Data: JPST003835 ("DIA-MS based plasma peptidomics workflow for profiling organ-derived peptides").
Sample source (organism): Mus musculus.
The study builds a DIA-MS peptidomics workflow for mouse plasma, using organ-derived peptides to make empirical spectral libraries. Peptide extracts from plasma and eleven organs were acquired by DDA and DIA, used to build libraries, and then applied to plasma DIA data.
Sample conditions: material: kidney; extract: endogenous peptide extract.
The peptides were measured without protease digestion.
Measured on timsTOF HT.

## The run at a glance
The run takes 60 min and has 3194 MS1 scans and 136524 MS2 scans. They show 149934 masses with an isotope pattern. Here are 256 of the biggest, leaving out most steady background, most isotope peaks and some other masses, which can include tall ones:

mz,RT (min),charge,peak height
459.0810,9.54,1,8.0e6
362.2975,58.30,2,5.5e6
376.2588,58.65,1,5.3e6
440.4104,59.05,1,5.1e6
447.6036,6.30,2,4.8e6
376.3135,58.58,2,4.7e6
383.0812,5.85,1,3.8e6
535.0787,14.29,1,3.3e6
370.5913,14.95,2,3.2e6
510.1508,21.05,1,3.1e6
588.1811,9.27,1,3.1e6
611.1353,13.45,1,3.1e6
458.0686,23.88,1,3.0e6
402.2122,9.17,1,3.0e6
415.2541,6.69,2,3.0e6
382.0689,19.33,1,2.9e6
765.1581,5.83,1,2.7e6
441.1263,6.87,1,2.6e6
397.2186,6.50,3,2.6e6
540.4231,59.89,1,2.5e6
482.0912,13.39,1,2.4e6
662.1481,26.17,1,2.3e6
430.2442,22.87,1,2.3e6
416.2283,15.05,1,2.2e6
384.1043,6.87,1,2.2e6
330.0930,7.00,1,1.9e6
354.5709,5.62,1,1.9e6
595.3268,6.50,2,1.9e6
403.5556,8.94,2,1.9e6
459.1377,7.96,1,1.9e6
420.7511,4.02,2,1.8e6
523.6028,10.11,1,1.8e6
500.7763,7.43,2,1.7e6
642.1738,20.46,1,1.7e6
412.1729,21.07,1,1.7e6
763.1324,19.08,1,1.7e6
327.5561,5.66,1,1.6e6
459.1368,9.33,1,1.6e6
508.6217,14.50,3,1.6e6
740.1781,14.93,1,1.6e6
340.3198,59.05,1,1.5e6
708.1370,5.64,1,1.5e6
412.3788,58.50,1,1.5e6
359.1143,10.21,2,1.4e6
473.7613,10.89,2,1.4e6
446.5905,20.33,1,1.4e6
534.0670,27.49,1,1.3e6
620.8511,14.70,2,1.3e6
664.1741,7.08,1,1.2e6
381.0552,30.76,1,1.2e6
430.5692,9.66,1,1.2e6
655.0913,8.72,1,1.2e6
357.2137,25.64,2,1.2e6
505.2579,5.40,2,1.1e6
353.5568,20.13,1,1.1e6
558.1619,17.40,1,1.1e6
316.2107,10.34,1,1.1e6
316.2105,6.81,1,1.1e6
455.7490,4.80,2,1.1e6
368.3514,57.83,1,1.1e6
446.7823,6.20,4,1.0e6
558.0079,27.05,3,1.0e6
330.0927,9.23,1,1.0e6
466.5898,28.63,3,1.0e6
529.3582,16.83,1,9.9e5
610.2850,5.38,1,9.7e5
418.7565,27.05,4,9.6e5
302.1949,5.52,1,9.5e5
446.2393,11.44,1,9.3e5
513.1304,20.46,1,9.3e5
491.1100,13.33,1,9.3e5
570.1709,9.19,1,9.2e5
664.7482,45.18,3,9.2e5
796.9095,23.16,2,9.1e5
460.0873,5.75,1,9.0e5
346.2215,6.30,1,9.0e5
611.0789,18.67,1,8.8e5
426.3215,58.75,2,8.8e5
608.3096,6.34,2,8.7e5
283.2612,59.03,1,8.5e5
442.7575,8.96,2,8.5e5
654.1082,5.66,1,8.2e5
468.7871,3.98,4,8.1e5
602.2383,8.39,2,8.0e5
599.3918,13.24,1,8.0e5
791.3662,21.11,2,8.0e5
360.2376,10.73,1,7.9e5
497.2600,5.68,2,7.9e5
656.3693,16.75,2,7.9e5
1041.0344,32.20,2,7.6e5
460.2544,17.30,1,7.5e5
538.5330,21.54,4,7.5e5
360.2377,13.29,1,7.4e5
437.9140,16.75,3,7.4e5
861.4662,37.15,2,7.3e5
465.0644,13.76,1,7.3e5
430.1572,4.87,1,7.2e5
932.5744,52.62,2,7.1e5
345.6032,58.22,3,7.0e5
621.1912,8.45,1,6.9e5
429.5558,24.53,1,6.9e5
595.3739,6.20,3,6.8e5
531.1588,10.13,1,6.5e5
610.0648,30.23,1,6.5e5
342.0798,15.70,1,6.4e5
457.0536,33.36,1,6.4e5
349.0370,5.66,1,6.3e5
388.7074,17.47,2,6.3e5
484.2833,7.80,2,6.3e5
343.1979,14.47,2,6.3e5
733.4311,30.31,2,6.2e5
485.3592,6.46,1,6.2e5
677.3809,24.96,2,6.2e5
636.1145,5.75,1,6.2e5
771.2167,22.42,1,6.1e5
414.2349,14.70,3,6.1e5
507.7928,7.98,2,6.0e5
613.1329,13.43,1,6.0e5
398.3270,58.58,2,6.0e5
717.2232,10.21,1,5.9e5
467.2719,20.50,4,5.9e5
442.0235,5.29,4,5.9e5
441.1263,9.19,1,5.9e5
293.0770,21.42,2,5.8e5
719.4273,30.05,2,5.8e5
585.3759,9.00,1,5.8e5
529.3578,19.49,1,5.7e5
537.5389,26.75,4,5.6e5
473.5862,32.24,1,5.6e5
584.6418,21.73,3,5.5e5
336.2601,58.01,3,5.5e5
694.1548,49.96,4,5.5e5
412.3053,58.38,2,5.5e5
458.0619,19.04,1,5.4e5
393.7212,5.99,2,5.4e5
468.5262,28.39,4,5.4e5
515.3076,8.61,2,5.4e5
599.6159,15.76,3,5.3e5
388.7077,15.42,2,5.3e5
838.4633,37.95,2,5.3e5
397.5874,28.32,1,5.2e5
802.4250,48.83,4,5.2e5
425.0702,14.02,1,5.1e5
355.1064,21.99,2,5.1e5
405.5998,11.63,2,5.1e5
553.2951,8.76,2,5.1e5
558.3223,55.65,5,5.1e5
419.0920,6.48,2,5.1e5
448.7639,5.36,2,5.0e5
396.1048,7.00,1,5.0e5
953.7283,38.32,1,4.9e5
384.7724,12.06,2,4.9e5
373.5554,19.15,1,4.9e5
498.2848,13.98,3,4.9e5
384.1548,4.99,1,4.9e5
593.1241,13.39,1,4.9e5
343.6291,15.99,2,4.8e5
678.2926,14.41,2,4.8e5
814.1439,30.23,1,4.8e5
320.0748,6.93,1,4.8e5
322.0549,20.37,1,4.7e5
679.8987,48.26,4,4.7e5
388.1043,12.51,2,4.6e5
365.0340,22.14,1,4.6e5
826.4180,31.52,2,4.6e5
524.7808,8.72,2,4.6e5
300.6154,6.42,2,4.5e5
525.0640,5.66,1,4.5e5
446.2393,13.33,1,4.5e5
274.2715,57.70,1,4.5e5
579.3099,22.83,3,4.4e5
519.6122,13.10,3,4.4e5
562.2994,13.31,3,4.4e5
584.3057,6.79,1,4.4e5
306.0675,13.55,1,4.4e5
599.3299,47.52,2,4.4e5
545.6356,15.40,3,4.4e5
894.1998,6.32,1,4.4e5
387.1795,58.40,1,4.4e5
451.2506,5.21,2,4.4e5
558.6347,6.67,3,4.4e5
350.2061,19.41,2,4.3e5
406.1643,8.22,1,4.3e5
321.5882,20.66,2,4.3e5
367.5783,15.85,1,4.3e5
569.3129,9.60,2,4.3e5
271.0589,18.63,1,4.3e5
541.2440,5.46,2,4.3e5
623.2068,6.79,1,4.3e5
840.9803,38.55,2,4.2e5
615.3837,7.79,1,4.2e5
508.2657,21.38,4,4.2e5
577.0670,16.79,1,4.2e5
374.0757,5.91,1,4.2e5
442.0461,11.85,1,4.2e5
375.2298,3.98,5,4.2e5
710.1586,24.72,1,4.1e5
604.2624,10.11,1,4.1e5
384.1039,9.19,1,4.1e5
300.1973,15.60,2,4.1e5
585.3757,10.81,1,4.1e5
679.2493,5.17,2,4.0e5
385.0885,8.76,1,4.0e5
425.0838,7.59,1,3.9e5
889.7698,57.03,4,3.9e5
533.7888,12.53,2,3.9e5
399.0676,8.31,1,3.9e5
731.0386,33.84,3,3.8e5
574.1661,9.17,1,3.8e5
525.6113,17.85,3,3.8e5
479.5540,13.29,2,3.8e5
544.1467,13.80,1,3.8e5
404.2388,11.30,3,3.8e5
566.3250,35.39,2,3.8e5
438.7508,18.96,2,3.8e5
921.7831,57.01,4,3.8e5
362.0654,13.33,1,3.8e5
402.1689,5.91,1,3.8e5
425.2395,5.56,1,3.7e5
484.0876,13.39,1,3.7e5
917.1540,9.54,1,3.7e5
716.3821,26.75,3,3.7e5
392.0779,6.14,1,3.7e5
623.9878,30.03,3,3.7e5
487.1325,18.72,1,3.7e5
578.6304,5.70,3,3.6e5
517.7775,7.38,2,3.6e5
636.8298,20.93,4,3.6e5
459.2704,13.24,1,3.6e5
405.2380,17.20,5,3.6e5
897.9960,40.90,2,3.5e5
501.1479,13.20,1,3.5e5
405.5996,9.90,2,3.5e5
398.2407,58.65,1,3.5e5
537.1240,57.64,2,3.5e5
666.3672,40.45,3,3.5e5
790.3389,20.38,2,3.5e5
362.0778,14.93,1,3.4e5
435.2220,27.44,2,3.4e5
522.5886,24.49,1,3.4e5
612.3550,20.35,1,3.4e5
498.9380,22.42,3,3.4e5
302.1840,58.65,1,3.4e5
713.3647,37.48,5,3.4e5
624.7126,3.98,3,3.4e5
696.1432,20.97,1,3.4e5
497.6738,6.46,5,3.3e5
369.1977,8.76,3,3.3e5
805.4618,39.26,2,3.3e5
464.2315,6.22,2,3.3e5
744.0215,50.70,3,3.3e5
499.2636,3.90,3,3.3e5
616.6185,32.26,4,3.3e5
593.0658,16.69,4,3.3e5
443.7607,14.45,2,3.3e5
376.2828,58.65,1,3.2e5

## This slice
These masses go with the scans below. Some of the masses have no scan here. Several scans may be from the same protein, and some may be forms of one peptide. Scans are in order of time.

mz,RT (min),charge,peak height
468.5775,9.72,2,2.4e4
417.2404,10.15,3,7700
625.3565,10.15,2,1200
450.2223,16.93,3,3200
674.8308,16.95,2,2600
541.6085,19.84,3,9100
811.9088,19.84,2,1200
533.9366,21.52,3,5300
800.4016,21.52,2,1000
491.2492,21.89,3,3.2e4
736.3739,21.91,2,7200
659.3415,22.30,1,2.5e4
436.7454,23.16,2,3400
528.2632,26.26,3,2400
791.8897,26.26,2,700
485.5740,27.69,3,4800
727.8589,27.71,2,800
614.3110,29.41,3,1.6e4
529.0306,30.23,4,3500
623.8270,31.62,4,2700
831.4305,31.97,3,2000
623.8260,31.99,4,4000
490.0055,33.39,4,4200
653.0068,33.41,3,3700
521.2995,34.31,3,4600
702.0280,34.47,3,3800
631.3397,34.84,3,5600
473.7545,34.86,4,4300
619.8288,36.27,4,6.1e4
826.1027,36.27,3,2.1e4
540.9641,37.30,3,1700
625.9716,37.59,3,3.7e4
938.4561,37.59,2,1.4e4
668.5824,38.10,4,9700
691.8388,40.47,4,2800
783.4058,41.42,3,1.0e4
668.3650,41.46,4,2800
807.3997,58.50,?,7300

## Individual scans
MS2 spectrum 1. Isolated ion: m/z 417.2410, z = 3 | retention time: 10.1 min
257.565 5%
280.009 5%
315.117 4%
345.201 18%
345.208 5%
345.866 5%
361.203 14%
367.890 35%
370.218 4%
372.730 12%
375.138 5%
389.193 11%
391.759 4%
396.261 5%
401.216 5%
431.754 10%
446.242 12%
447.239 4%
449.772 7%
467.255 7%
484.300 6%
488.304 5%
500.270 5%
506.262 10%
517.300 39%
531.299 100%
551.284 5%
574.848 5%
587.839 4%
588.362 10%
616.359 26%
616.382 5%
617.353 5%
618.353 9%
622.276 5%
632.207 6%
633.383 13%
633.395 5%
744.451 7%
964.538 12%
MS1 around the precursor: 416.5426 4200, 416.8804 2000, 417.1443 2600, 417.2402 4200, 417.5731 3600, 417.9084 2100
Ranking:
  RTMKVKPGYLG [almost certain]
Assignments: 506.262 y5+, 389.193 b3+, 517.300 b4+, 616.359 b5+, 744.451 b6+, 372.730 b6++, 449.772 b8++, 531.299 b9++, 587.839 b10++, 500.270 b4-NH3+, 361.203 a3+, 588.362 a5+, 446.242 int KPGY

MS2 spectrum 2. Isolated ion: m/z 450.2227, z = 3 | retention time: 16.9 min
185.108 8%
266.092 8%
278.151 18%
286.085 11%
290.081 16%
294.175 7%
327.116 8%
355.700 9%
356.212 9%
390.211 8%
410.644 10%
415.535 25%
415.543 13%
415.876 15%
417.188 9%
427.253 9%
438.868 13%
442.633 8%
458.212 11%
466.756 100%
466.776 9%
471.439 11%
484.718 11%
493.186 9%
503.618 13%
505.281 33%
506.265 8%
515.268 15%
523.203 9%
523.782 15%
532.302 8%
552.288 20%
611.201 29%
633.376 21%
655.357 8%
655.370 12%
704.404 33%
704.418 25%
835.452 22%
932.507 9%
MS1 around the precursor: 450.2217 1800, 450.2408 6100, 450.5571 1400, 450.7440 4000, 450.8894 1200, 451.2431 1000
Ranking:
  NMGNPMAKNLMK [almost certain]
Assignments: 278.151 y2+, 505.281 y4+, 633.376 y5+, 704.418 y6+, 835.452 y7+, 932.507 y8+, 466.756 y8++, 523.782 y9++, 552.288 y10++, 515.268 y9-NH3++, 286.085 b3-NH3+, 655.357 int PMAKNL

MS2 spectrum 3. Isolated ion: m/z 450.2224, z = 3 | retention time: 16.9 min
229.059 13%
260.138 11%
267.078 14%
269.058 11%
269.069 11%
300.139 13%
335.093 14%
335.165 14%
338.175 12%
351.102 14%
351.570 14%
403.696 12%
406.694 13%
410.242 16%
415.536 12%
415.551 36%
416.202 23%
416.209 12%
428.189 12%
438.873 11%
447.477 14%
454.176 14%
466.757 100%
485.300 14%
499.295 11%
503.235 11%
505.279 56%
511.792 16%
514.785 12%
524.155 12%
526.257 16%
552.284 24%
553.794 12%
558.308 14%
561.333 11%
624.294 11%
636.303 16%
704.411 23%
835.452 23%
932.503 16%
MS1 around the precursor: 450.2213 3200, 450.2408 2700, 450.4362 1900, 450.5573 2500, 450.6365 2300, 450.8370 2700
The same precursor as scan 2 and at about the same time. Shared peaks include scan 2's y4+, y6+, y7+, y8+, y8++ and y10++.
Ranking:
  NMGNPMAKNLMK [highly likely]
Assignments: 505.279 y4+, 704.411 y6+, 835.452 y7+, 932.503 y8+, 466.757 y8++, 552.284 y10++, 300.139 int PMA

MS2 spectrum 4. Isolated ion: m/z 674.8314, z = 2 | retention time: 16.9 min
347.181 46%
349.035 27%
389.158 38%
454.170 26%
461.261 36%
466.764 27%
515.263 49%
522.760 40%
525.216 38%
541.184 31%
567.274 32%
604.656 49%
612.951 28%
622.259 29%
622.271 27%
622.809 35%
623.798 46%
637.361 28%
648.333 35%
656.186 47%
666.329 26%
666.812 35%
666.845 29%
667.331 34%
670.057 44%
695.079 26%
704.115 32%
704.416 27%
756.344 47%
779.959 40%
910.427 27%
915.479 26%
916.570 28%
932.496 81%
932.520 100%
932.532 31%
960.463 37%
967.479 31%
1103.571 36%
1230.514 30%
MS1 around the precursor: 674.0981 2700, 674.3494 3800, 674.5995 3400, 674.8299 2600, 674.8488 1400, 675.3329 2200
The same neutral mass as scan 2, at another charge and at about the same time. The peaks in common include that scan's y6+, y8+ and y8++.
Ranking:
  NMGNPMAKNLMK [highly likely]
Assignments: 704.416 y6+, 932.496 y8+, 466.764 y8++, 1103.571 y10+, 915.479 y8-NH3+, 515.263 y9-NH3++, 666.329 precursor-NH3++

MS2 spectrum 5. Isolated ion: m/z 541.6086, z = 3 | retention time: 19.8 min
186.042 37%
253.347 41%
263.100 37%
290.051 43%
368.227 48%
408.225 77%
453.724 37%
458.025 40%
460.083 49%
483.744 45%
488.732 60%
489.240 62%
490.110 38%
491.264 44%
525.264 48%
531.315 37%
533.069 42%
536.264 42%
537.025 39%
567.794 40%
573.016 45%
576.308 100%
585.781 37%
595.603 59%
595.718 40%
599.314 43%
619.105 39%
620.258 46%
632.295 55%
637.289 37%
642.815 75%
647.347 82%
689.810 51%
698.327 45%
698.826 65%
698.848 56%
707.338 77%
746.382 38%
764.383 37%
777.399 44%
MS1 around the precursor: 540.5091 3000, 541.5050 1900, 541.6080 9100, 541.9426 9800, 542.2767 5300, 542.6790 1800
Ranking:
  PIQWGHQEAPAKFN [highly likely]
Assignments: 408.225 y3+, 576.308 y5+, 647.347 y6+, 642.815 y11++, 488.732 b8++, 263.100 y2-NH3+, 698.327 y12-NH3++, 368.227 int APAK, 698.826 y12-NH3++ iso1

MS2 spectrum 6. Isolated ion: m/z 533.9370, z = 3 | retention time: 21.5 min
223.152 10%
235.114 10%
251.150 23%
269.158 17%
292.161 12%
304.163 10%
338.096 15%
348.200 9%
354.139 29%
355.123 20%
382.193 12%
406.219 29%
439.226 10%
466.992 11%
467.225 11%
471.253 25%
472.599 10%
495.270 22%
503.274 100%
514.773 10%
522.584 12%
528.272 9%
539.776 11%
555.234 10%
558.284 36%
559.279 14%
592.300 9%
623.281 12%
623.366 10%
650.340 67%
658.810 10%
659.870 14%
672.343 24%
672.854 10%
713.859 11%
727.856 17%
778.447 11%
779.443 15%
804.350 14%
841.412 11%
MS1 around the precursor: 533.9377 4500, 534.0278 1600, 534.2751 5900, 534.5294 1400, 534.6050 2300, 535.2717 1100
Ranking:
  QQDLSSYKFPHLH [almost certain]
Assignments: 269.158 y2+, 406.219 y3+, 503.274 y4+, 650.340 y5+, 778.447 y6+, 471.253 y7++, 514.773 y8++, 558.284 y9++, 672.343 y11++, 251.150 y2-H2O+, 727.856 y12-NH3++, 354.139 b3-H2O+, 355.123 b3-NH3+, 467.225 b4-H2O+, 555.234 b5-NH3+, 804.350 b7-H2O+, 713.859 b12-H2O++, 495.270 int FPHL

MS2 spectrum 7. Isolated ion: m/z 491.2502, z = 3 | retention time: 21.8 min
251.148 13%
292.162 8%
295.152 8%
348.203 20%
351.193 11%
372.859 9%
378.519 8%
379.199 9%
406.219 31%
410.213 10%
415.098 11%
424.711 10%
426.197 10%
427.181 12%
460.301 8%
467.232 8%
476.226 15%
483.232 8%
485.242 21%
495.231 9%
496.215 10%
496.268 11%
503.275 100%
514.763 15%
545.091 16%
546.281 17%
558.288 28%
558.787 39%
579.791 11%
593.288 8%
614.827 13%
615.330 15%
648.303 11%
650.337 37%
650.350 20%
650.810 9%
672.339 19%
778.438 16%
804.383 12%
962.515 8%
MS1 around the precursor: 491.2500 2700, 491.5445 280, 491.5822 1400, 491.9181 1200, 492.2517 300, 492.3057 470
Compared with scan 6, this peptide measures about 128.06 Da lighter. Recurring here: scan 6's y3+, y4+, y5+, y6+, y8++, y9++ and y11++.
Ranking:
  QDLSSYKFPHLH [almost certain]
Assignments: 406.219 y3+, 503.275 y4+, 650.337 y5+, 778.438 y6+, 514.763 y8++, 558.288 y9++, 614.827 y10++, 672.339 y11++, 485.242 b8++, 251.148 y2-H2O+, 426.197 b4-H2O+, 427.181 b4-NH3+, 804.383 b7-H2O+, 476.226 b8-H2O++, 593.288 b10-H2O++, 348.203 int PHL, 379.199 int SYK, 615.330 y10++ iso1

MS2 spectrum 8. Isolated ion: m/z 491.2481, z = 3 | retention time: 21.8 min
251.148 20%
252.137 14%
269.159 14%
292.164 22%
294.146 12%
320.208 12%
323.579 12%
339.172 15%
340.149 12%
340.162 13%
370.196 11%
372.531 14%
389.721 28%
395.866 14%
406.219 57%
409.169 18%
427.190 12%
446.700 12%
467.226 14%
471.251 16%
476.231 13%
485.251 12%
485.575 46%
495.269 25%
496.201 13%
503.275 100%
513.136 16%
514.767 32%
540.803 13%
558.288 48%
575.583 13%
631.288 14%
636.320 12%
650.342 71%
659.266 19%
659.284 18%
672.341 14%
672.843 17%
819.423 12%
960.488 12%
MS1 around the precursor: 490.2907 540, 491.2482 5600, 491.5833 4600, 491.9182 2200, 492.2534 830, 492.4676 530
Same precursor as scan 7 and at about the same time. Recurring here: scan 7's y3+, y4+, y5+, y8++, y9++ and y11++.
Ranking:
  QDLSSYKFPHLH [almost certain]
Assignments: 269.159 y2+, 406.219 y3+, 503.275 y4+, 252.137 y4++, 650.342 y5+, 389.721 y6++, 471.251 y7++, 514.767 y8++, 558.288 y9++, 672.341 y11++, 251.148 y2-H2O+, 339.172 b3-H2O+, 340.149 b3-NH3+, 427.190 b4-NH3+, 476.231 b8-H2O++, 485.251 precursor-H2O+++, 485.575 precursor-NH3+++, 292.164 int YK, 495.269 int FPHL, 672.843 y11++ iso1

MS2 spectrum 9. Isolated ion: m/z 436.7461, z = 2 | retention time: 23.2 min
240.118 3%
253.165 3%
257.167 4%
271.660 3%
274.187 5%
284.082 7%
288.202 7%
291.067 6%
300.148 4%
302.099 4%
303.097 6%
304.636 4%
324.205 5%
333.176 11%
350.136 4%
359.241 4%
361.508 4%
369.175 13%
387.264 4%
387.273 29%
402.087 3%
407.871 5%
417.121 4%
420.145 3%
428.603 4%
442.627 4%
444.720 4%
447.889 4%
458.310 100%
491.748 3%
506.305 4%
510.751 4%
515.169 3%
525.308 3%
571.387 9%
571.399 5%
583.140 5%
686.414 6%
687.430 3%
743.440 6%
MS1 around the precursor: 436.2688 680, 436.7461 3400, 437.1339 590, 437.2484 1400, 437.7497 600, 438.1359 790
Ranking:
  EGDIAIRV [almost certain]
Assignments: 274.187 y2+, 387.273 y3+, 458.310 y4+, 571.387 y5+, 686.414 y6+, 743.440 y7+, 302.099 b3+, 284.082 b3-H2O+

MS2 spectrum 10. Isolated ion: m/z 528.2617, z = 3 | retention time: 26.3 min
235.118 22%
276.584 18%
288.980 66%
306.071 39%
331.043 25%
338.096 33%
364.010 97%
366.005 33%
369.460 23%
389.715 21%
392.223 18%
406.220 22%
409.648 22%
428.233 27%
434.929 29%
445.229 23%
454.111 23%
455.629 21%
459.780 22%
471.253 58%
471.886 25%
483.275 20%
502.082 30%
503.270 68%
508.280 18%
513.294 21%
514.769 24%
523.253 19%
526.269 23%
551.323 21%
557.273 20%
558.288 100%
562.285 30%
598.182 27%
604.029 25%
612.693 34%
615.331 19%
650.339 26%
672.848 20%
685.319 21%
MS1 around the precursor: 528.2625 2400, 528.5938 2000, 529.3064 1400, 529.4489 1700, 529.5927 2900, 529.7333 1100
Against scan 6, the neutral mass is about 17.03 Da lighter. The peaks in common include scan 6's y3+, y4+, y5+, y7++, y8++ and y9++.
Ranking:
  (pyro)-QQDLSSYKFPHLH [almost certain]
Assignments: 406.220 y3+, 503.270 y4+, 650.339 y5+, 389.715 y6++, 471.253 y7++, 514.769 y8++, 558.288 y9++, 338.096 b3-NH3+, 526.269 int SYKF

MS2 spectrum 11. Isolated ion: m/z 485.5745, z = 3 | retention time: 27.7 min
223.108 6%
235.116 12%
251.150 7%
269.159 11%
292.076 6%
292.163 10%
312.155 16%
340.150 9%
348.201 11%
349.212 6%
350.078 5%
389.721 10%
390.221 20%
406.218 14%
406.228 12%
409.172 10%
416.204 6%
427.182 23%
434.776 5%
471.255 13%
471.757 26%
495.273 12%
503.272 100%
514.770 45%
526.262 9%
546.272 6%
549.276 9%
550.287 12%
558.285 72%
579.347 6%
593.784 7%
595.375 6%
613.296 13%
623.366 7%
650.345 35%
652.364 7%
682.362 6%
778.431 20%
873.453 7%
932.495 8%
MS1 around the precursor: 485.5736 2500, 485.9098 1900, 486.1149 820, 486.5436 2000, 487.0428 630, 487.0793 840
Compared with scan 8, this peptide measures about 17.02 Da lighter. Recurring here: scan 8's y2+, y3+, y4+, y5+, y6++, y7++, y8++ and y9++.
Ranking:
  (pyro)-QDLSSYKFPHLH [almost certain]
Assignments: 269.159 y2+, 406.218 y3+, 503.272 y4+, 650.345 y5+, 778.431 y6+, 389.721 y6++, 471.255 y7++, 514.770 y8++, 558.285 y9++, 340.150 b3+, 427.182 b4+, 593.784 b10++, 251.150 y2-H2O+, 549.276 y9-H2O++, 409.172 b4-H2O+, 312.155 a3+, 292.163 int YK, 348.201 int PHL, 495.273 int FPHL, 526.262 int SYKF

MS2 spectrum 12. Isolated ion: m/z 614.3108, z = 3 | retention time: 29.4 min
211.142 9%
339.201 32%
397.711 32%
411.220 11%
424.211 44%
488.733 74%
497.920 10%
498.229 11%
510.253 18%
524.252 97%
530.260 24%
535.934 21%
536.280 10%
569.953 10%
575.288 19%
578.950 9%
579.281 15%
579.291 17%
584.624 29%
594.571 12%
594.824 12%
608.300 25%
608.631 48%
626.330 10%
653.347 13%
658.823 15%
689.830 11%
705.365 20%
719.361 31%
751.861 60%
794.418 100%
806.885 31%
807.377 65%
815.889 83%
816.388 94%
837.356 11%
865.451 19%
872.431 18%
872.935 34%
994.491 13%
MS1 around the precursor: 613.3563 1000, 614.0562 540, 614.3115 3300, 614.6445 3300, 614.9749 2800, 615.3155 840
Compared with scan 5, this peptide measures about 218.11 Da heavier. The peaks in common include that scan's b8++. Shifted by that mass, divided by the ion's charge: that scan's y3+ to 626.330 (y5+ here), y5+ to 794.418 (y7+ here), y6+ to 865.451 (y8+ here), y11++ to 751.861 (y13++ here).
Ranking:
  PIQWGHQEAPAKFNFA [almost certain]
Assignments: 498.229 y4+, 626.330 y5+, 794.418 y7+, 397.711 y7++, 865.451 y8+, 994.491 y9+, 658.823 y12++, 751.861 y13++, 815.889 y14++, 872.431 y15++, 211.142 b2+, 339.201 b3+, 719.361 b6+, 424.211 b7++, 488.733 b8++, 524.252 b9++, 608.300 b11++, 806.885 y14-H2O++, 807.377 y14-NH3++, 608.631 precursor-NH3+++, 705.365 int PAKFNF, 816.388 y14++ iso1, 872.935 y15++ iso1

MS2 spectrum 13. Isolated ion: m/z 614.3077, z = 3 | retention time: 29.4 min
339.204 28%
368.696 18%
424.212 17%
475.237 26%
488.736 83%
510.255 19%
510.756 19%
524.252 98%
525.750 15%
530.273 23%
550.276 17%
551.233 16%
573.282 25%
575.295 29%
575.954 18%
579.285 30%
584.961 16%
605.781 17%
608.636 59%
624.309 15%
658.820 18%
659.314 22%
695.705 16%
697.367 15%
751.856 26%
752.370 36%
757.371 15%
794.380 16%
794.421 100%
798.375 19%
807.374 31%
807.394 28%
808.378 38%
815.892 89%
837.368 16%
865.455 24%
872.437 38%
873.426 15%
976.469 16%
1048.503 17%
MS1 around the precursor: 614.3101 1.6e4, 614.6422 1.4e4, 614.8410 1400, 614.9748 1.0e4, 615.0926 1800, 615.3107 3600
Same precursor as scan 12 and at about the same time. The peaks in common include scan 12's b8++, b9++, y7+, y8+, y12++, y13++, y14++ and y15++.
Ranking:
  PIQWGHQEAPAKFNFA [almost certain]
Assignments: 697.367 y6+, 794.421 y7+, 865.455 y8+, 658.820 y12++, 751.856 y13++, 815.892 y14++, 872.437 y15++, 339.204 b3+, 424.212 b7++, 976.469 b8+, 488.736 b8++, 524.252 b9++, 807.374 y14-NH3++, 794.380 b14-NH3++, 608.636 precursor-NH3+++

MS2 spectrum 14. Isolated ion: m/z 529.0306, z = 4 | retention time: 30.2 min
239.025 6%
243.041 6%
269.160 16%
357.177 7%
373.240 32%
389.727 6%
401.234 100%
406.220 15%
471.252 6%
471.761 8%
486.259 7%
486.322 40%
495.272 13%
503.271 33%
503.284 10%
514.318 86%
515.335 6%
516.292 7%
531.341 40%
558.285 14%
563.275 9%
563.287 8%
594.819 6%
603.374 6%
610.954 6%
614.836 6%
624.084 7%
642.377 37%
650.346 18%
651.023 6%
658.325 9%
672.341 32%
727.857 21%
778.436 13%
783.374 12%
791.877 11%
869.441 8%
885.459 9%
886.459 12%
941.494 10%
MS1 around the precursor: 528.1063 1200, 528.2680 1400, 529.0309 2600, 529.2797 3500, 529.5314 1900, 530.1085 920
Relative to scan 6, the neutral mass is about 513.30 Da heavier. The peaks in common include scan 6's y2+, y3+, y4+, y5+, y6+, y7++, y9++ and y11++.
Ranking:
  RMLLQQDLSSYKFPHLH [almost certain]
Assignments: 269.160 y2+, 406.220 y3+, 503.271 y4+, 650.346 y5+, 778.436 y6+, 389.727 y6++, 941.494 y7+, 471.252 y7++, 558.285 y9++, 614.836 y10++, 672.341 y11++, 401.234 b3+, 514.318 b4+, 642.377 b5+, 885.459 b7+, 727.857 y12-NH3++, 791.877 y13-NH3++, 373.240 a3+, 486.322 a4+, 357.177 int QDL, 495.272 int FPHL

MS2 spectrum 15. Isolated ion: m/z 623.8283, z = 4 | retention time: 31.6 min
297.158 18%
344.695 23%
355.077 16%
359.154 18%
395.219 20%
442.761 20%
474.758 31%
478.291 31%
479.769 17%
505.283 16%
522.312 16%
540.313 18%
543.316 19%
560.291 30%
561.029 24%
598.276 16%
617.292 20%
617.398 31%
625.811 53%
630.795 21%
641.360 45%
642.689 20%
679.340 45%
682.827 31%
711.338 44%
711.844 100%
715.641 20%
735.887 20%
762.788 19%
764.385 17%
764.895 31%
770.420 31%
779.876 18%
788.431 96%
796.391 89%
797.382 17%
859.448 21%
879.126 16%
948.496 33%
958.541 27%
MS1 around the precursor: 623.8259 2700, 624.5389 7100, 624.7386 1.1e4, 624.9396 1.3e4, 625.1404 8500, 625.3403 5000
Ranking:
  ASKTPVGFIGLGNMGNPM(ox)AKNLMK [more likely than not]
  ASKTPVGFIGLGNMGNPMAKNLM(ox)K [less likely]
Assignments for the first candidate: 505.283 y4+, 948.496 y8+, 474.758 y8++, 560.291 y10++, 625.811 y11++, 682.827 y12++, 711.338 y13++, 796.391 y15++, 641.360 b7+, 788.431 b8+, 958.541 b10+, 479.769 b10++, 617.292 y11-NH3++, 679.340 y13-CH4SO++, 770.420 b8-H2O+, 764.385 b16-NH3++

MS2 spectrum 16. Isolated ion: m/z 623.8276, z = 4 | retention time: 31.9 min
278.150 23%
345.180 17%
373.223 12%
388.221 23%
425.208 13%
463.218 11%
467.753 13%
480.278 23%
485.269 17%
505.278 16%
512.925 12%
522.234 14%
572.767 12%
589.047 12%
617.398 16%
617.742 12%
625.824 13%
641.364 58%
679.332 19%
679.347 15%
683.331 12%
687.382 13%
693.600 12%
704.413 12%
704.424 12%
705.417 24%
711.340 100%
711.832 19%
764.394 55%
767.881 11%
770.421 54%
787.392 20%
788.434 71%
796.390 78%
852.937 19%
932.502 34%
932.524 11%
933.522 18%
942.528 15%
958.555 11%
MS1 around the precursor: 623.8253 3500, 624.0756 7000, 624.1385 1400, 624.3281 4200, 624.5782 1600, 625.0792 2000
Against scan 2, the neutral mass is about 1143.64 Da heavier. Shared peaks include that scan's y2+, y4+, y6+ and y8+.
Ranking:
  ASKTPVGFIGLGNM(ox)GNPMAKNLMK [highly likely]
Assignments: 278.150 y2+, 505.278 y4+, 704.413 y6+, 932.502 y8+, 711.340 y13++, 767.881 y14++, 796.390 y15++, 852.937 y16++, 388.221 b4+, 485.269 b5+, 641.364 b7+, 788.434 b8+, 687.382 y6-NH3+, 764.394 y15-CH4SO++, 770.421 b8-H2O+

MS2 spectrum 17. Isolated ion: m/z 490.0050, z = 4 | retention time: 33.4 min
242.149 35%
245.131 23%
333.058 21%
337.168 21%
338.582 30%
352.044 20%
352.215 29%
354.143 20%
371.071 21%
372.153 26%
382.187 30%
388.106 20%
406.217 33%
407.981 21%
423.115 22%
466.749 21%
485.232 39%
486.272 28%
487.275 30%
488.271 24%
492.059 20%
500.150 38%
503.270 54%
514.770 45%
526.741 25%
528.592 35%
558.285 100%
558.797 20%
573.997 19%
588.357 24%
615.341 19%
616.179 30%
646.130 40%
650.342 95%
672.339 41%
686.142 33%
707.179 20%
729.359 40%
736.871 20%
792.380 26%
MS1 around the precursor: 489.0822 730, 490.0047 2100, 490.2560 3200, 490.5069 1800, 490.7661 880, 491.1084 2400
Against scan 14, the neutral mass is about 156.10 Da lighter. The peaks in common include scan 14's y3+, y4+, y5+, y9++ and y11++. Shifted by that mass: that scan's b3+ to 245.131 (b2+ here), b5+ to 486.272 (b4+ here), b7+ to 729.359 (b6+ here).
Ranking:
  MLLQQDLSSYKFPHLH [almost certain]
Assignments: 406.217 y3+, 503.270 y4+, 650.342 y5+, 514.770 y8++, 558.285 y9++, 672.339 y11++, 245.131 b2+, 486.272 b4+, 729.359 b6+, 372.153 int QQD, 382.187 int FPH, 485.232 int LQQD

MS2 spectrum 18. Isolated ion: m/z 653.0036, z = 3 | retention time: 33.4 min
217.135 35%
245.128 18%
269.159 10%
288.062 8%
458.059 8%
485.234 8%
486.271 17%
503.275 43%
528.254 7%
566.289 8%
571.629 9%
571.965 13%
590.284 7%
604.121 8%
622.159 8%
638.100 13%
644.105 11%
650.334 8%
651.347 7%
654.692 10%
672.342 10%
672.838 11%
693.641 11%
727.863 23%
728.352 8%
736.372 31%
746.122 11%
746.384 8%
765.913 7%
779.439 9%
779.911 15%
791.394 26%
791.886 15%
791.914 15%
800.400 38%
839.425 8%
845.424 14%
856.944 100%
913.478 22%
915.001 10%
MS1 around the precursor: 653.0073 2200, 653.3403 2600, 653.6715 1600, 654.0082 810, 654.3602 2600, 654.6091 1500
The same neutral mass as scan 17, at another charge and at about the same time. Shared peaks include that scan's b2+, b4+, y4+, y5+ and y11++.
Ranking:
  MLLQQDLSSYKFPHLH [almost certain]
Assignments: 269.159 y2+, 503.275 y4+, 650.334 y5+, 672.342 y11++, 736.372 y12++, 800.400 y13++, 856.944 y14++, 571.629 y14+++, 913.478 y15++, 245.128 b2+, 486.271 b4+, 727.863 b12++, 791.394 y13-H2O++, 791.886 y13-NH3++, 217.135 a2+, 485.234 int LQQD, 571.965 y14+++ iso1, 672.838 y11++ iso1

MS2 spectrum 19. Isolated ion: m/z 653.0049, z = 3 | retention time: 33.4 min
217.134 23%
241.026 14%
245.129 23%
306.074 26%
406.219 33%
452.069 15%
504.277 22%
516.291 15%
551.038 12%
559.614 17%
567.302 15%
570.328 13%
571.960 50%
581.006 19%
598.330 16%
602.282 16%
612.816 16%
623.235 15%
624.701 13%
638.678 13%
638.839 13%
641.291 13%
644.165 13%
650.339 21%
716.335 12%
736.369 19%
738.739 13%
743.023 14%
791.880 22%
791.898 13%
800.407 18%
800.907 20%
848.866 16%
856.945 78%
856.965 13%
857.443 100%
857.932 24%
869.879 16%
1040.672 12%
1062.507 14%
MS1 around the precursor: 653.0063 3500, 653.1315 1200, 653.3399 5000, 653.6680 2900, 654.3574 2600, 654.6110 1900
The same neutral mass as scan 17, in a different charge state and at about the same time. Recurring here: scan 17's b2+, y3+ and y5+.
Ranking:
  MLLQQDLSSYKFPHLH [highly likely]
Assignments: 406.219 y3+, 650.339 y5+, 736.369 y12++, 800.407 y13++, 856.945 y14++, 245.129 b2+, 791.880 y13-NH3++, 217.134 a2+, 800.907 y13++ iso1, 857.443 y14++ iso1

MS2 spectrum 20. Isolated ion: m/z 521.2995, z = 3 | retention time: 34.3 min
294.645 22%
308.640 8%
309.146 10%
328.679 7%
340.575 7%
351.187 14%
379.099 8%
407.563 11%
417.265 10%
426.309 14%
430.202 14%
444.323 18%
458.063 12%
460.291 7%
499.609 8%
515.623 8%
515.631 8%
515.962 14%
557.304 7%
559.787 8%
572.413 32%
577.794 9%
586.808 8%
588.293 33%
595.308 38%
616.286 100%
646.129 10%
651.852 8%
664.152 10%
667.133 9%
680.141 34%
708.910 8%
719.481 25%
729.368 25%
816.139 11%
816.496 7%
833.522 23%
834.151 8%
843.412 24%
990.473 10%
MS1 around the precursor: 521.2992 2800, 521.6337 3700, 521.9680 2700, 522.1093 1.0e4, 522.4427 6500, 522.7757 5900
Ranking:
  SREGWLNFKALLK [almost certain]
Assignments: 444.323 y4+, 572.413 y5+, 719.481 y6+, 833.522 y7+, 417.265 y7++, 430.202 b4+, 616.286 b5+, 308.640 b5++, 729.368 b6+, 843.412 b7+, 990.473 b8+, 559.787 b9++, 595.308 b10++, 651.852 b11++, 426.309 y4-H2O+, 816.496 y7-NH3+, 588.293 a5+, 515.623 precursor-NH3+++, 460.291 int FKAL, 515.962 precursor-NH3+++ iso1

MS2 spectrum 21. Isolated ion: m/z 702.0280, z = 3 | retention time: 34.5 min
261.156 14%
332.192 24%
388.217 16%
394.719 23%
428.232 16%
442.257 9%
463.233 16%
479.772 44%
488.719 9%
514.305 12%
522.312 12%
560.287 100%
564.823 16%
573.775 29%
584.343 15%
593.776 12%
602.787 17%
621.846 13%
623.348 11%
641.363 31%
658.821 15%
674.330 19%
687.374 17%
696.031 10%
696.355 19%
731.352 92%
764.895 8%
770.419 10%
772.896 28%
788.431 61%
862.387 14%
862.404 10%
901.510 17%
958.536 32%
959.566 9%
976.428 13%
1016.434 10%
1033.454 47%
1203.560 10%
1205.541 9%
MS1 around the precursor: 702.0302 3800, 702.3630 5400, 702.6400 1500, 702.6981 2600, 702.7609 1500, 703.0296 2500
Against scan 16, the neutral mass is about 388.22 Da lighter. Recurring here: that scan's b4+, b7+ and b8+. Moved by the same mass, divided by the ion's charge: that scan's y14++ to 573.775 (y11++ here), y16++ to 658.821 (y13++ here).
Ranking:
  ASKTPVGFIGLGNMGNPMAKN [almost certain]
Assignments: 261.156 y2+, 332.192 y3+, 463.233 y4+, 560.287 y5+, 674.330 y6+, 731.352 y7+, 862.387 y8+, 976.428 y9+, 488.719 y9++, 1033.454 y10+, 573.775 y11++, 1203.560 y12+, 658.821 y13++, 388.217 b4+, 584.343 b6+, 641.363 b7+, 788.431 b8+, 394.719 b8++, 901.510 b9+, 958.536 b10+, 479.772 b10++, 564.823 b12++, 621.846 b13++, 687.374 b14++, 772.896 b16++, 1016.434 y10-NH3+, 593.776 y12-NH3++, 623.348 b7-H2O+, 770.419 b8-H2O+, 442.257 b9-H2O++, 696.031 precursor-H2O+++, 696.355 precursor-NH3+++, 428.232 int PMAK, 514.305 int PVGFI

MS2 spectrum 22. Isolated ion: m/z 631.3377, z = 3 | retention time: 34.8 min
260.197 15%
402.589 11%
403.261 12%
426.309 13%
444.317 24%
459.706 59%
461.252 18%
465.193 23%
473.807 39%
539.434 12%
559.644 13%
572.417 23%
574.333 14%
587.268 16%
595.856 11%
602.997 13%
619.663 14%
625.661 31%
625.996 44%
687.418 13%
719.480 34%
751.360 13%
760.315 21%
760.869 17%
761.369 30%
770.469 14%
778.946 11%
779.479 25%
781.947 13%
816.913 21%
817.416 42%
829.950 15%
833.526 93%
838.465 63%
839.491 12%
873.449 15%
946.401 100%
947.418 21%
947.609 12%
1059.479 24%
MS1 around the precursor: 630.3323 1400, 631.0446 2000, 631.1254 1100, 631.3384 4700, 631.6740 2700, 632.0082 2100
Relative to scan 20, this peptide measures about 330.11 Da heavier. Shared peaks include that scan's y4+, y5+, y6+ and y7+. Moved by the same mass, divided by the ion's charge: scan 20's b4+ to 760.315 (b7+ here), b5+ to 946.401 (b8+ here), b6+ to 1059.479 (b9+ here), b11++ to 816.913 (b14++ here).
Ranking:
  SENSREGWLNFKALLK [almost certain]
Assignments: 260.197 y2+, 444.317 y4+, 572.417 y5+, 719.480 y6+, 833.526 y7+, 473.807 y8++, 838.465 y14++, 760.315 b7+, 946.401 b8+, 1059.479 b9+, 587.268 b10++, 816.913 b14++, 873.449 b15++, 426.309 y4-H2O+, 829.950 y14-NH3++, 465.193 b8-NH3++, 751.360 b13-H2O++, 625.661 precursor-NH3+++, 461.252 int NFKA, 625.996 precursor-NH3+++ iso1

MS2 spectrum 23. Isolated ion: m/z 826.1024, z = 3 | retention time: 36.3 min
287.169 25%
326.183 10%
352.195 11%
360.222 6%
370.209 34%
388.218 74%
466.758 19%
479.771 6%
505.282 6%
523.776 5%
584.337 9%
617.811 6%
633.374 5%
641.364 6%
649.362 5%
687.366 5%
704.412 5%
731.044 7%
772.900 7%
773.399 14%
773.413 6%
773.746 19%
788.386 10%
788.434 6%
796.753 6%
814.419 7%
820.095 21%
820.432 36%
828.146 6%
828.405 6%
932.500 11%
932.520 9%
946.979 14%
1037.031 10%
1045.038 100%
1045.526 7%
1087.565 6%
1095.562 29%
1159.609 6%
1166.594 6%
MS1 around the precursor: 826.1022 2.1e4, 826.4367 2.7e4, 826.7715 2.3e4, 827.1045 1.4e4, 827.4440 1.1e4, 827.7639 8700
Against scan 16, this peptide measures about 16.00 Da lighter. Recurring here: scan 16's b4+, b7+, b8+, y4+, y6+ and y8+. Shifted by that mass, divided by the ion's charge: that scan's y15++ to 788.386.
Ranking:
  ASKTPVGFIGLGNMGNPMAKNLMK [almost certain]
Assignments: 505.282 y4+, 633.374 y5+, 704.412 y6+, 932.500 y8+, 466.758 y8++, 523.776 y9++, 617.811 y11++, 788.386 y15++, 946.979 y18++, 1045.038 y20++, 1095.562 y21++, 1159.609 y22++, 773.413 y22+++, 287.169 b3+, 388.218 b4+, 584.337 b6+, 641.364 b7+, 788.434 b8+, 479.771 b10++, 687.366 b14++, 772.900 b16++, 370.209 b4-H2O+, 360.222 a4+, 820.095 precursor-H2O+++, 820.432 precursor-NH3+++

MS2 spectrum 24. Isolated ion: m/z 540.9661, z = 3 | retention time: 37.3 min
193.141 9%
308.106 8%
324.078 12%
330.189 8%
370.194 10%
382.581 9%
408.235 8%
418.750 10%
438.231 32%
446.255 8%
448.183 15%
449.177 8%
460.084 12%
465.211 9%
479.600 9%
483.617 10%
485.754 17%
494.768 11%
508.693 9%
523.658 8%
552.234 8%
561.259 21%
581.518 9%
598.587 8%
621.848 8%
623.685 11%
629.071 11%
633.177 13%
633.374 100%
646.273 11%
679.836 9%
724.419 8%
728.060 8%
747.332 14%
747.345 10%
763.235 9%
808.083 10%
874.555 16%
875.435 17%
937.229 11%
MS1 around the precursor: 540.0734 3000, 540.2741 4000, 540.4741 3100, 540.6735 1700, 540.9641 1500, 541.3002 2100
Ranking:
  (ac)-MHHLWKIPRLFT [almost certain]
Assignments: 633.374 y5+, 874.555 y7+, 724.419 y11++, 448.183 b3+, 561.259 b4+, 747.345 b5+, 875.435 b6+, 494.768 b7++, 485.754 b7-H2O++

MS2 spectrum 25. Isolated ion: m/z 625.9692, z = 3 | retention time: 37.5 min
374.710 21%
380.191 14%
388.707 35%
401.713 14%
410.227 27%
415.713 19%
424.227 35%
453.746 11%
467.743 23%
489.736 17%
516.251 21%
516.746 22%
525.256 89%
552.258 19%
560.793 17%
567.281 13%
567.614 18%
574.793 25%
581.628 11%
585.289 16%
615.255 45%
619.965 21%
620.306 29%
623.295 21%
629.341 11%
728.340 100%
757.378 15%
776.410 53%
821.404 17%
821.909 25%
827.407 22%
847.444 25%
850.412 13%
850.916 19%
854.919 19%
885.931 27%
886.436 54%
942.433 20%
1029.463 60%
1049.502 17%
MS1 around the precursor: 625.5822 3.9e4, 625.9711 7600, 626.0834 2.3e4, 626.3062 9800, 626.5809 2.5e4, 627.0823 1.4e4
Ranking:
  APAKFNFASDVIDHWAS [almost certain]
Assignments: 615.255 y5+, 728.340 y6+, 827.407 y7+, 942.433 y8+, 1029.463 y9+, 629.341 b6+, 776.410 b7+, 388.707 b7++, 847.444 b8+, 424.227 b8++, 467.743 b9++, 1049.502 b10+, 525.256 b10++, 574.793 b11++, 757.378 b14++, 850.412 b15++, 885.931 b16++, 380.191 b7-NH3++, 415.713 b8-NH3++, 516.251 b10-H2O++, 516.746 b10-NH3++, 619.965 precursor-H2O+++, 620.306 precursor-NH3+++, 552.258 int IDHW, 850.916 b15++ iso1, 886.436 b16++ iso1

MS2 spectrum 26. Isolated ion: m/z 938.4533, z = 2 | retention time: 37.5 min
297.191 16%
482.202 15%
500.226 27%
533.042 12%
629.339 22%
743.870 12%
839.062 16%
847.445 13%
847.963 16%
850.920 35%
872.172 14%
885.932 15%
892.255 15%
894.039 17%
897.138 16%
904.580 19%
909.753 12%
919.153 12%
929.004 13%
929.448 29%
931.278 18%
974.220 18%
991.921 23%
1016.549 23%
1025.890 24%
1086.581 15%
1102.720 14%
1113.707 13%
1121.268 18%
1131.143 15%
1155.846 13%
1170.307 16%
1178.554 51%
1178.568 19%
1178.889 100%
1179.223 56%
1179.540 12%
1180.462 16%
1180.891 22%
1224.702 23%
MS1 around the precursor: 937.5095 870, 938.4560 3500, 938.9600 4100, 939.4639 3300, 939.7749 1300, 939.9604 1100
The same neutral mass as scan 25, in a different charge state and at about the same time. The peaks in common include scan 25's b6+, b8+ and b16++.
Ranking:
  APAKFNFASDVIDHWAS [highly likely]
Assignments: 500.226 y4+, 629.339 b6+, 847.445 b8+, 885.932 b16++, 929.448 precursor-H2O++

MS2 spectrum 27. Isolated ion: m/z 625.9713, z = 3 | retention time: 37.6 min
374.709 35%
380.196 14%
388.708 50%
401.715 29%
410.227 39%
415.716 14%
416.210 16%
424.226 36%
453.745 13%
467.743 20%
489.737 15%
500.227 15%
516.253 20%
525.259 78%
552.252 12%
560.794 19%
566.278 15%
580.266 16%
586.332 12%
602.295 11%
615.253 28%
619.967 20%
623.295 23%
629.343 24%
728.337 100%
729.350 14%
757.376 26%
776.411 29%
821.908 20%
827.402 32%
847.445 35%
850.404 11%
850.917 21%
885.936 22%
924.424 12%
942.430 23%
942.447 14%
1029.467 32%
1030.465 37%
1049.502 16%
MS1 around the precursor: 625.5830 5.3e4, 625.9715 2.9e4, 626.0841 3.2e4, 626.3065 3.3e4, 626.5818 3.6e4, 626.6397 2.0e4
Same neutral mass as scan 26, at another charge and at about the same time. Shared peaks include scan 26's b6+, b8+, b16++ and y4+.
Ranking:
  APAKFNFASDVIDHWAS [almost certain]
Assignments: 500.227 y4+, 615.253 y5+, 728.337 y6+, 827.402 y7+, 942.430 y8+, 1029.467 y9+, 602.295 y16+++, 629.343 b6+, 776.411 b7+, 388.708 b7++, 847.445 b8+, 424.226 b8++, 467.743 b9++, 1049.502 b10+, 525.259 b10++, 757.376 b14++, 850.404 b15++, 885.936 b16++, 924.424 y8-H2O+, 380.196 b7-NH3++, 415.716 b8-NH3++, 516.253 b10-H2O++, 566.278 b11-NH3++, 619.967 precursor-H2O+++, 1030.465 y9+ iso1

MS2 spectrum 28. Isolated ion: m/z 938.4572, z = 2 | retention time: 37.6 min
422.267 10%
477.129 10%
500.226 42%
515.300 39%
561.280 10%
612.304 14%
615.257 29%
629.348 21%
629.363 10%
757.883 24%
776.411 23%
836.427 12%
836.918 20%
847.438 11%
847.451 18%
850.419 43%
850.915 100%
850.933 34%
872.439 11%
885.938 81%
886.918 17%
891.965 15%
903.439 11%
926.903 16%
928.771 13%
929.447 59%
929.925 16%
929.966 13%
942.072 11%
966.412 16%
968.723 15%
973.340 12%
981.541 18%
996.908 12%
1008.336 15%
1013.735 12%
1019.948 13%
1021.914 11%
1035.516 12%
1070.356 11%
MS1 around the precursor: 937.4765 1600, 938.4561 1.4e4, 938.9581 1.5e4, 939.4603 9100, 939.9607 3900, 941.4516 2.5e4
Same neutral mass as scan 27, in a different charge state and at about the same time. Shared peaks include scan 27's b6+, b7+, b8+, b15++, b16++, y4+ and y5+.
Ranking:
  APAKFNFASDVIDHWAS [almost certain]
Assignments: 500.226 y4+, 615.257 y5+, 515.300 b5+, 629.348 b6+, 776.411 b7+, 847.451 b8+, 850.419 b15++, 885.938 b16++, 929.447 precursor-H2O++

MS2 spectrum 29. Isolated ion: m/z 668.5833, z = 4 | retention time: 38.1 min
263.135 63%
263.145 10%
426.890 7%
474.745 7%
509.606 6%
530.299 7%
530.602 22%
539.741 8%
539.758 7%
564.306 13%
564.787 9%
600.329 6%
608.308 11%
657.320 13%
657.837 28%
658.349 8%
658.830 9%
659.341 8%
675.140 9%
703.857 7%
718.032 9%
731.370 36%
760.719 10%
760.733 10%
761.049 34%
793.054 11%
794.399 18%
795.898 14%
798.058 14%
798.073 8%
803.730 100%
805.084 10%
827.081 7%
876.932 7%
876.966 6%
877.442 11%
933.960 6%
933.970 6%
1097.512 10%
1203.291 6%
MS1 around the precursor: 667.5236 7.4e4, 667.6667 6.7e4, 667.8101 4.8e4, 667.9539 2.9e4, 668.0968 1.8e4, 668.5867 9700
Ranking:
  SKGYSKKDFSSVFQYLREEEPF [highly likely]
Assignments: 263.135 y2+, 564.787 b10++, 608.308 b11++, 657.837 b12++, 731.370 b13++, 530.602 b14+++, 876.932 b15++, 760.719 b19+++, 803.730 b20+++, 877.442 b8-NH3+

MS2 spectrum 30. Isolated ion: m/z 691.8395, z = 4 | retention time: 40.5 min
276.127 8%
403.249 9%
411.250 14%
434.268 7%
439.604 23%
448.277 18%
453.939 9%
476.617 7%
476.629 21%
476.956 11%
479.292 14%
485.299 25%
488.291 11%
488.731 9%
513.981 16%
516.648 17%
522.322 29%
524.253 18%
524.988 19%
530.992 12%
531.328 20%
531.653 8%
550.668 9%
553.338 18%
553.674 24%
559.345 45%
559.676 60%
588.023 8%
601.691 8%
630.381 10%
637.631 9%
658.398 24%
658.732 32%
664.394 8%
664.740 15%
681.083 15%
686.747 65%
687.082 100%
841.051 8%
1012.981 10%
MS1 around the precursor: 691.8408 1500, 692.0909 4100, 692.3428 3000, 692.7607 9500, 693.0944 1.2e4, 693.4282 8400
Ranking:
  PIQWGHQEAPAKFNFASDVIDHWA [about even]
Assignments: 488.731 b8++, 524.253 b9++, 1012.981 b18++

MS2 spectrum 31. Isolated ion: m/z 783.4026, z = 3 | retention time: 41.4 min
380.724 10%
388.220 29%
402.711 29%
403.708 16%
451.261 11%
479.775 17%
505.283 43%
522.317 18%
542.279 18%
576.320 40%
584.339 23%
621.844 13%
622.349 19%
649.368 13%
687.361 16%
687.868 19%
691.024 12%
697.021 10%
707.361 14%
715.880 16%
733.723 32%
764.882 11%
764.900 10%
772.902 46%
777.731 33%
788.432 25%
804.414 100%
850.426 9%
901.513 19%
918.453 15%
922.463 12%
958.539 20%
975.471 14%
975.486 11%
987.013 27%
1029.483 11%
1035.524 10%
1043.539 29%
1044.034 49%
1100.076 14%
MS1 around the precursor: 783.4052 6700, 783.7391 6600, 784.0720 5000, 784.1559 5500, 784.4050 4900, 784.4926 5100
Compared with scan 23, this peptide measures about 128.10 Da lighter. Recurring here: that scan's b4+, b6+, b8+, b10++, b14++ and b16++. Shifted by that mass, divided by the ion's charge: that scan's y5+ to 505.283 (y4+ here), y6+ to 576.320 (y5+ here), y8+ to 804.414 (y7+ here), y8++ to 402.711 (y7++ here).
Ranking:
  ASKTPVGFIGLGNMGNPMAKNLM [almost certain]
Assignments: 505.283 y4+, 576.320 y5+, 707.361 y6+, 804.414 y7+, 402.711 y7++, 918.453 y8+, 975.471 y9+, 388.220 b4+, 584.339 b6+, 788.432 b8+, 901.513 b9+, 451.261 b9++, 958.539 b10+, 479.775 b10++, 621.844 b13++, 687.361 b14++, 715.880 b15++, 772.902 b16++, 922.463 b19++, 1043.539 b21++, 1100.076 b22++, 777.731 precursor-NH3+++, 542.279 int PMAKN, 622.349 b13++ iso1, 687.868 b14++ iso1, 1044.034 b21++ iso1

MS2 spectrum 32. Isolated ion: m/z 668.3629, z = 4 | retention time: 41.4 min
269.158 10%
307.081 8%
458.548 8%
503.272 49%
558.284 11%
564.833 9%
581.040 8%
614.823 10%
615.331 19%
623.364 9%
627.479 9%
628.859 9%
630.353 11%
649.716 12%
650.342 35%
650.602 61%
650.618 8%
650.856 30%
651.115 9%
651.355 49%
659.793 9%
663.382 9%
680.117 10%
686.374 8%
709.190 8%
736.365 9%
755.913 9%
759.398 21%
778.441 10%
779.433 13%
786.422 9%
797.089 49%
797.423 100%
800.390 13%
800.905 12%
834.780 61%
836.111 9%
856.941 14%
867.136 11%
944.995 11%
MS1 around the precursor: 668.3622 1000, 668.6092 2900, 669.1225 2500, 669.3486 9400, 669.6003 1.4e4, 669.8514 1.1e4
Against scan 14, this peptide measures about 557.33 Da heavier. Shared peaks include that scan's y2+, y4+, y5+, y6+, y9++ and y10++.
Ranking:
  APIIYRMLLQQDLSSYKFPHLH [almost certain]
Assignments: 269.158 y2+, 503.272 y4+, 650.342 y5+, 778.441 y6+, 558.284 y9++, 614.823 y10++, 736.365 y12++, 800.390 y13++, 856.941 y14++, 759.398 y18+++, 797.089 y19+++, 834.780 y20+++, 867.136 y21+++, 650.602 y21++++, 650.856 y21++++ iso1, 797.423 y19+++ iso1

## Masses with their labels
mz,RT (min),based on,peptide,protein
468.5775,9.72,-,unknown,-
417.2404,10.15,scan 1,RTMKVKPGYLG,Acsm2
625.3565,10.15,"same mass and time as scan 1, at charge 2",RTMKVKPGYLG,Acsm2
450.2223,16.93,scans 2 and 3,NMGNPMAKNLMK,Hibadh
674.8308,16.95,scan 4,NMGNPMAKNLMK,Hibadh
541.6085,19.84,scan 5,PIQWGHQEAPAKFN,Acsm2
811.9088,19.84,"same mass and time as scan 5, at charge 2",PIQWGHQEAPAKFN,Acsm2
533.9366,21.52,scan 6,QQDLSSYKFPHLH,Acsm2
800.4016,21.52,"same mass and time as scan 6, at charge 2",QQDLSSYKFPHLH,Acsm2
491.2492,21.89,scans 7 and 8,QDLSSYKFPHLH,Acsm2
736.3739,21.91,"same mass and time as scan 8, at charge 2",QDLSSYKFPHLH,Acsm2
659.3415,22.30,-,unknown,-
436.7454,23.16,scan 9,EGDIAIRV,Acsm2
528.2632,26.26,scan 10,(pyro)-QQDLSSYKFPHLH,Acsm2
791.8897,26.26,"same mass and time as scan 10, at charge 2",(pyro)-QQDLSSYKFPHLH,Acsm2
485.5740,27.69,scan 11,(pyro)-QDLSSYKFPHLH,Acsm2
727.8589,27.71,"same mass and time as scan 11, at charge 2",(pyro)-QDLSSYKFPHLH,Acsm2
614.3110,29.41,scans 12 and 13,PIQWGHQEAPAKFNFA,Acsm2
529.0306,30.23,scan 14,RMLLQQDLSSYKFPHLH,Acsm2
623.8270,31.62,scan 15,ASKTPVGFIGLGNMGNPM(ox)AKNLMK (site uncertain),Hibadh
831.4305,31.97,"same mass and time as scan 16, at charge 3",ASKTPVGFIGLGNM(ox)GNPMAKNLMK,Hibadh
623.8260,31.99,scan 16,ASKTPVGFIGLGNM(ox)GNPMAKNLMK,Hibadh
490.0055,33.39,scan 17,MLLQQDLSSYKFPHLH,Acsm2
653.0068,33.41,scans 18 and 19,MLLQQDLSSYKFPHLH,Acsm2
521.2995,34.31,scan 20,SREGWLNFKALLK,Acsm2
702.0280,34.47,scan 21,ASKTPVGFIGLGNMGNPMAKN,Hibadh
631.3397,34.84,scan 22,SENSREGWLNFKALLK,Acsm2
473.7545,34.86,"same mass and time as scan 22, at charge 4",SENSREGWLNFKALLK,Acsm2
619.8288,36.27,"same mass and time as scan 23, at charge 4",ASKTPVGFIGLGNMGNPMAKNLMK,Hibadh
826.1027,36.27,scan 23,ASKTPVGFIGLGNMGNPMAKNLMK,Hibadh
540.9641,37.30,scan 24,(ac)-MHHLWKIPRLFT,Acsm2
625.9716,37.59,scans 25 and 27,APAKFNFASDVIDHWAS,Acsm2
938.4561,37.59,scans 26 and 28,APAKFNFASDVIDHWAS,Acsm2
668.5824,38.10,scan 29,SKGYSKKDFSSVFQYLREEEPF,Hibadh
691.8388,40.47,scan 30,PIQWGHQEAPAKFNFASDVIDHWA (uncertain),"Acsm2, if the peptide is right"
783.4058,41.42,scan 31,ASKTPVGFIGLGNMGNPMAKNLM,Hibadh
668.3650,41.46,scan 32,APIIYRMLLQQDLSSYKFPHLH,Acsm2
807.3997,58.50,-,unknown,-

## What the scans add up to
- Scans 1, 5, 6, 7, 8, 9, 10, 11, 12, 13, 14, 17, 18, 19, 20, 22, 24, 25, 26, 27, 28 and 32: 13 peptides of Acyl-coenzyme A synthetase ACSM2, mitochondrial (Acsm2, Q8K0L3). These scans cover residues 1-12, 32-56, 184-199, 312-333, 375-385 and 408-415 of its 575 residues. Scan 30 may belong here too.
- Scans 2, 3, 4, 15, 16, 21, 23, 29 and 31: 5 peptides of 3-hydroxyisobutyrate dehydrogenase, mitochondrial (Hibadh, Q99L13). These scans cover residues 36-59 and 314-335 of its 335 residues.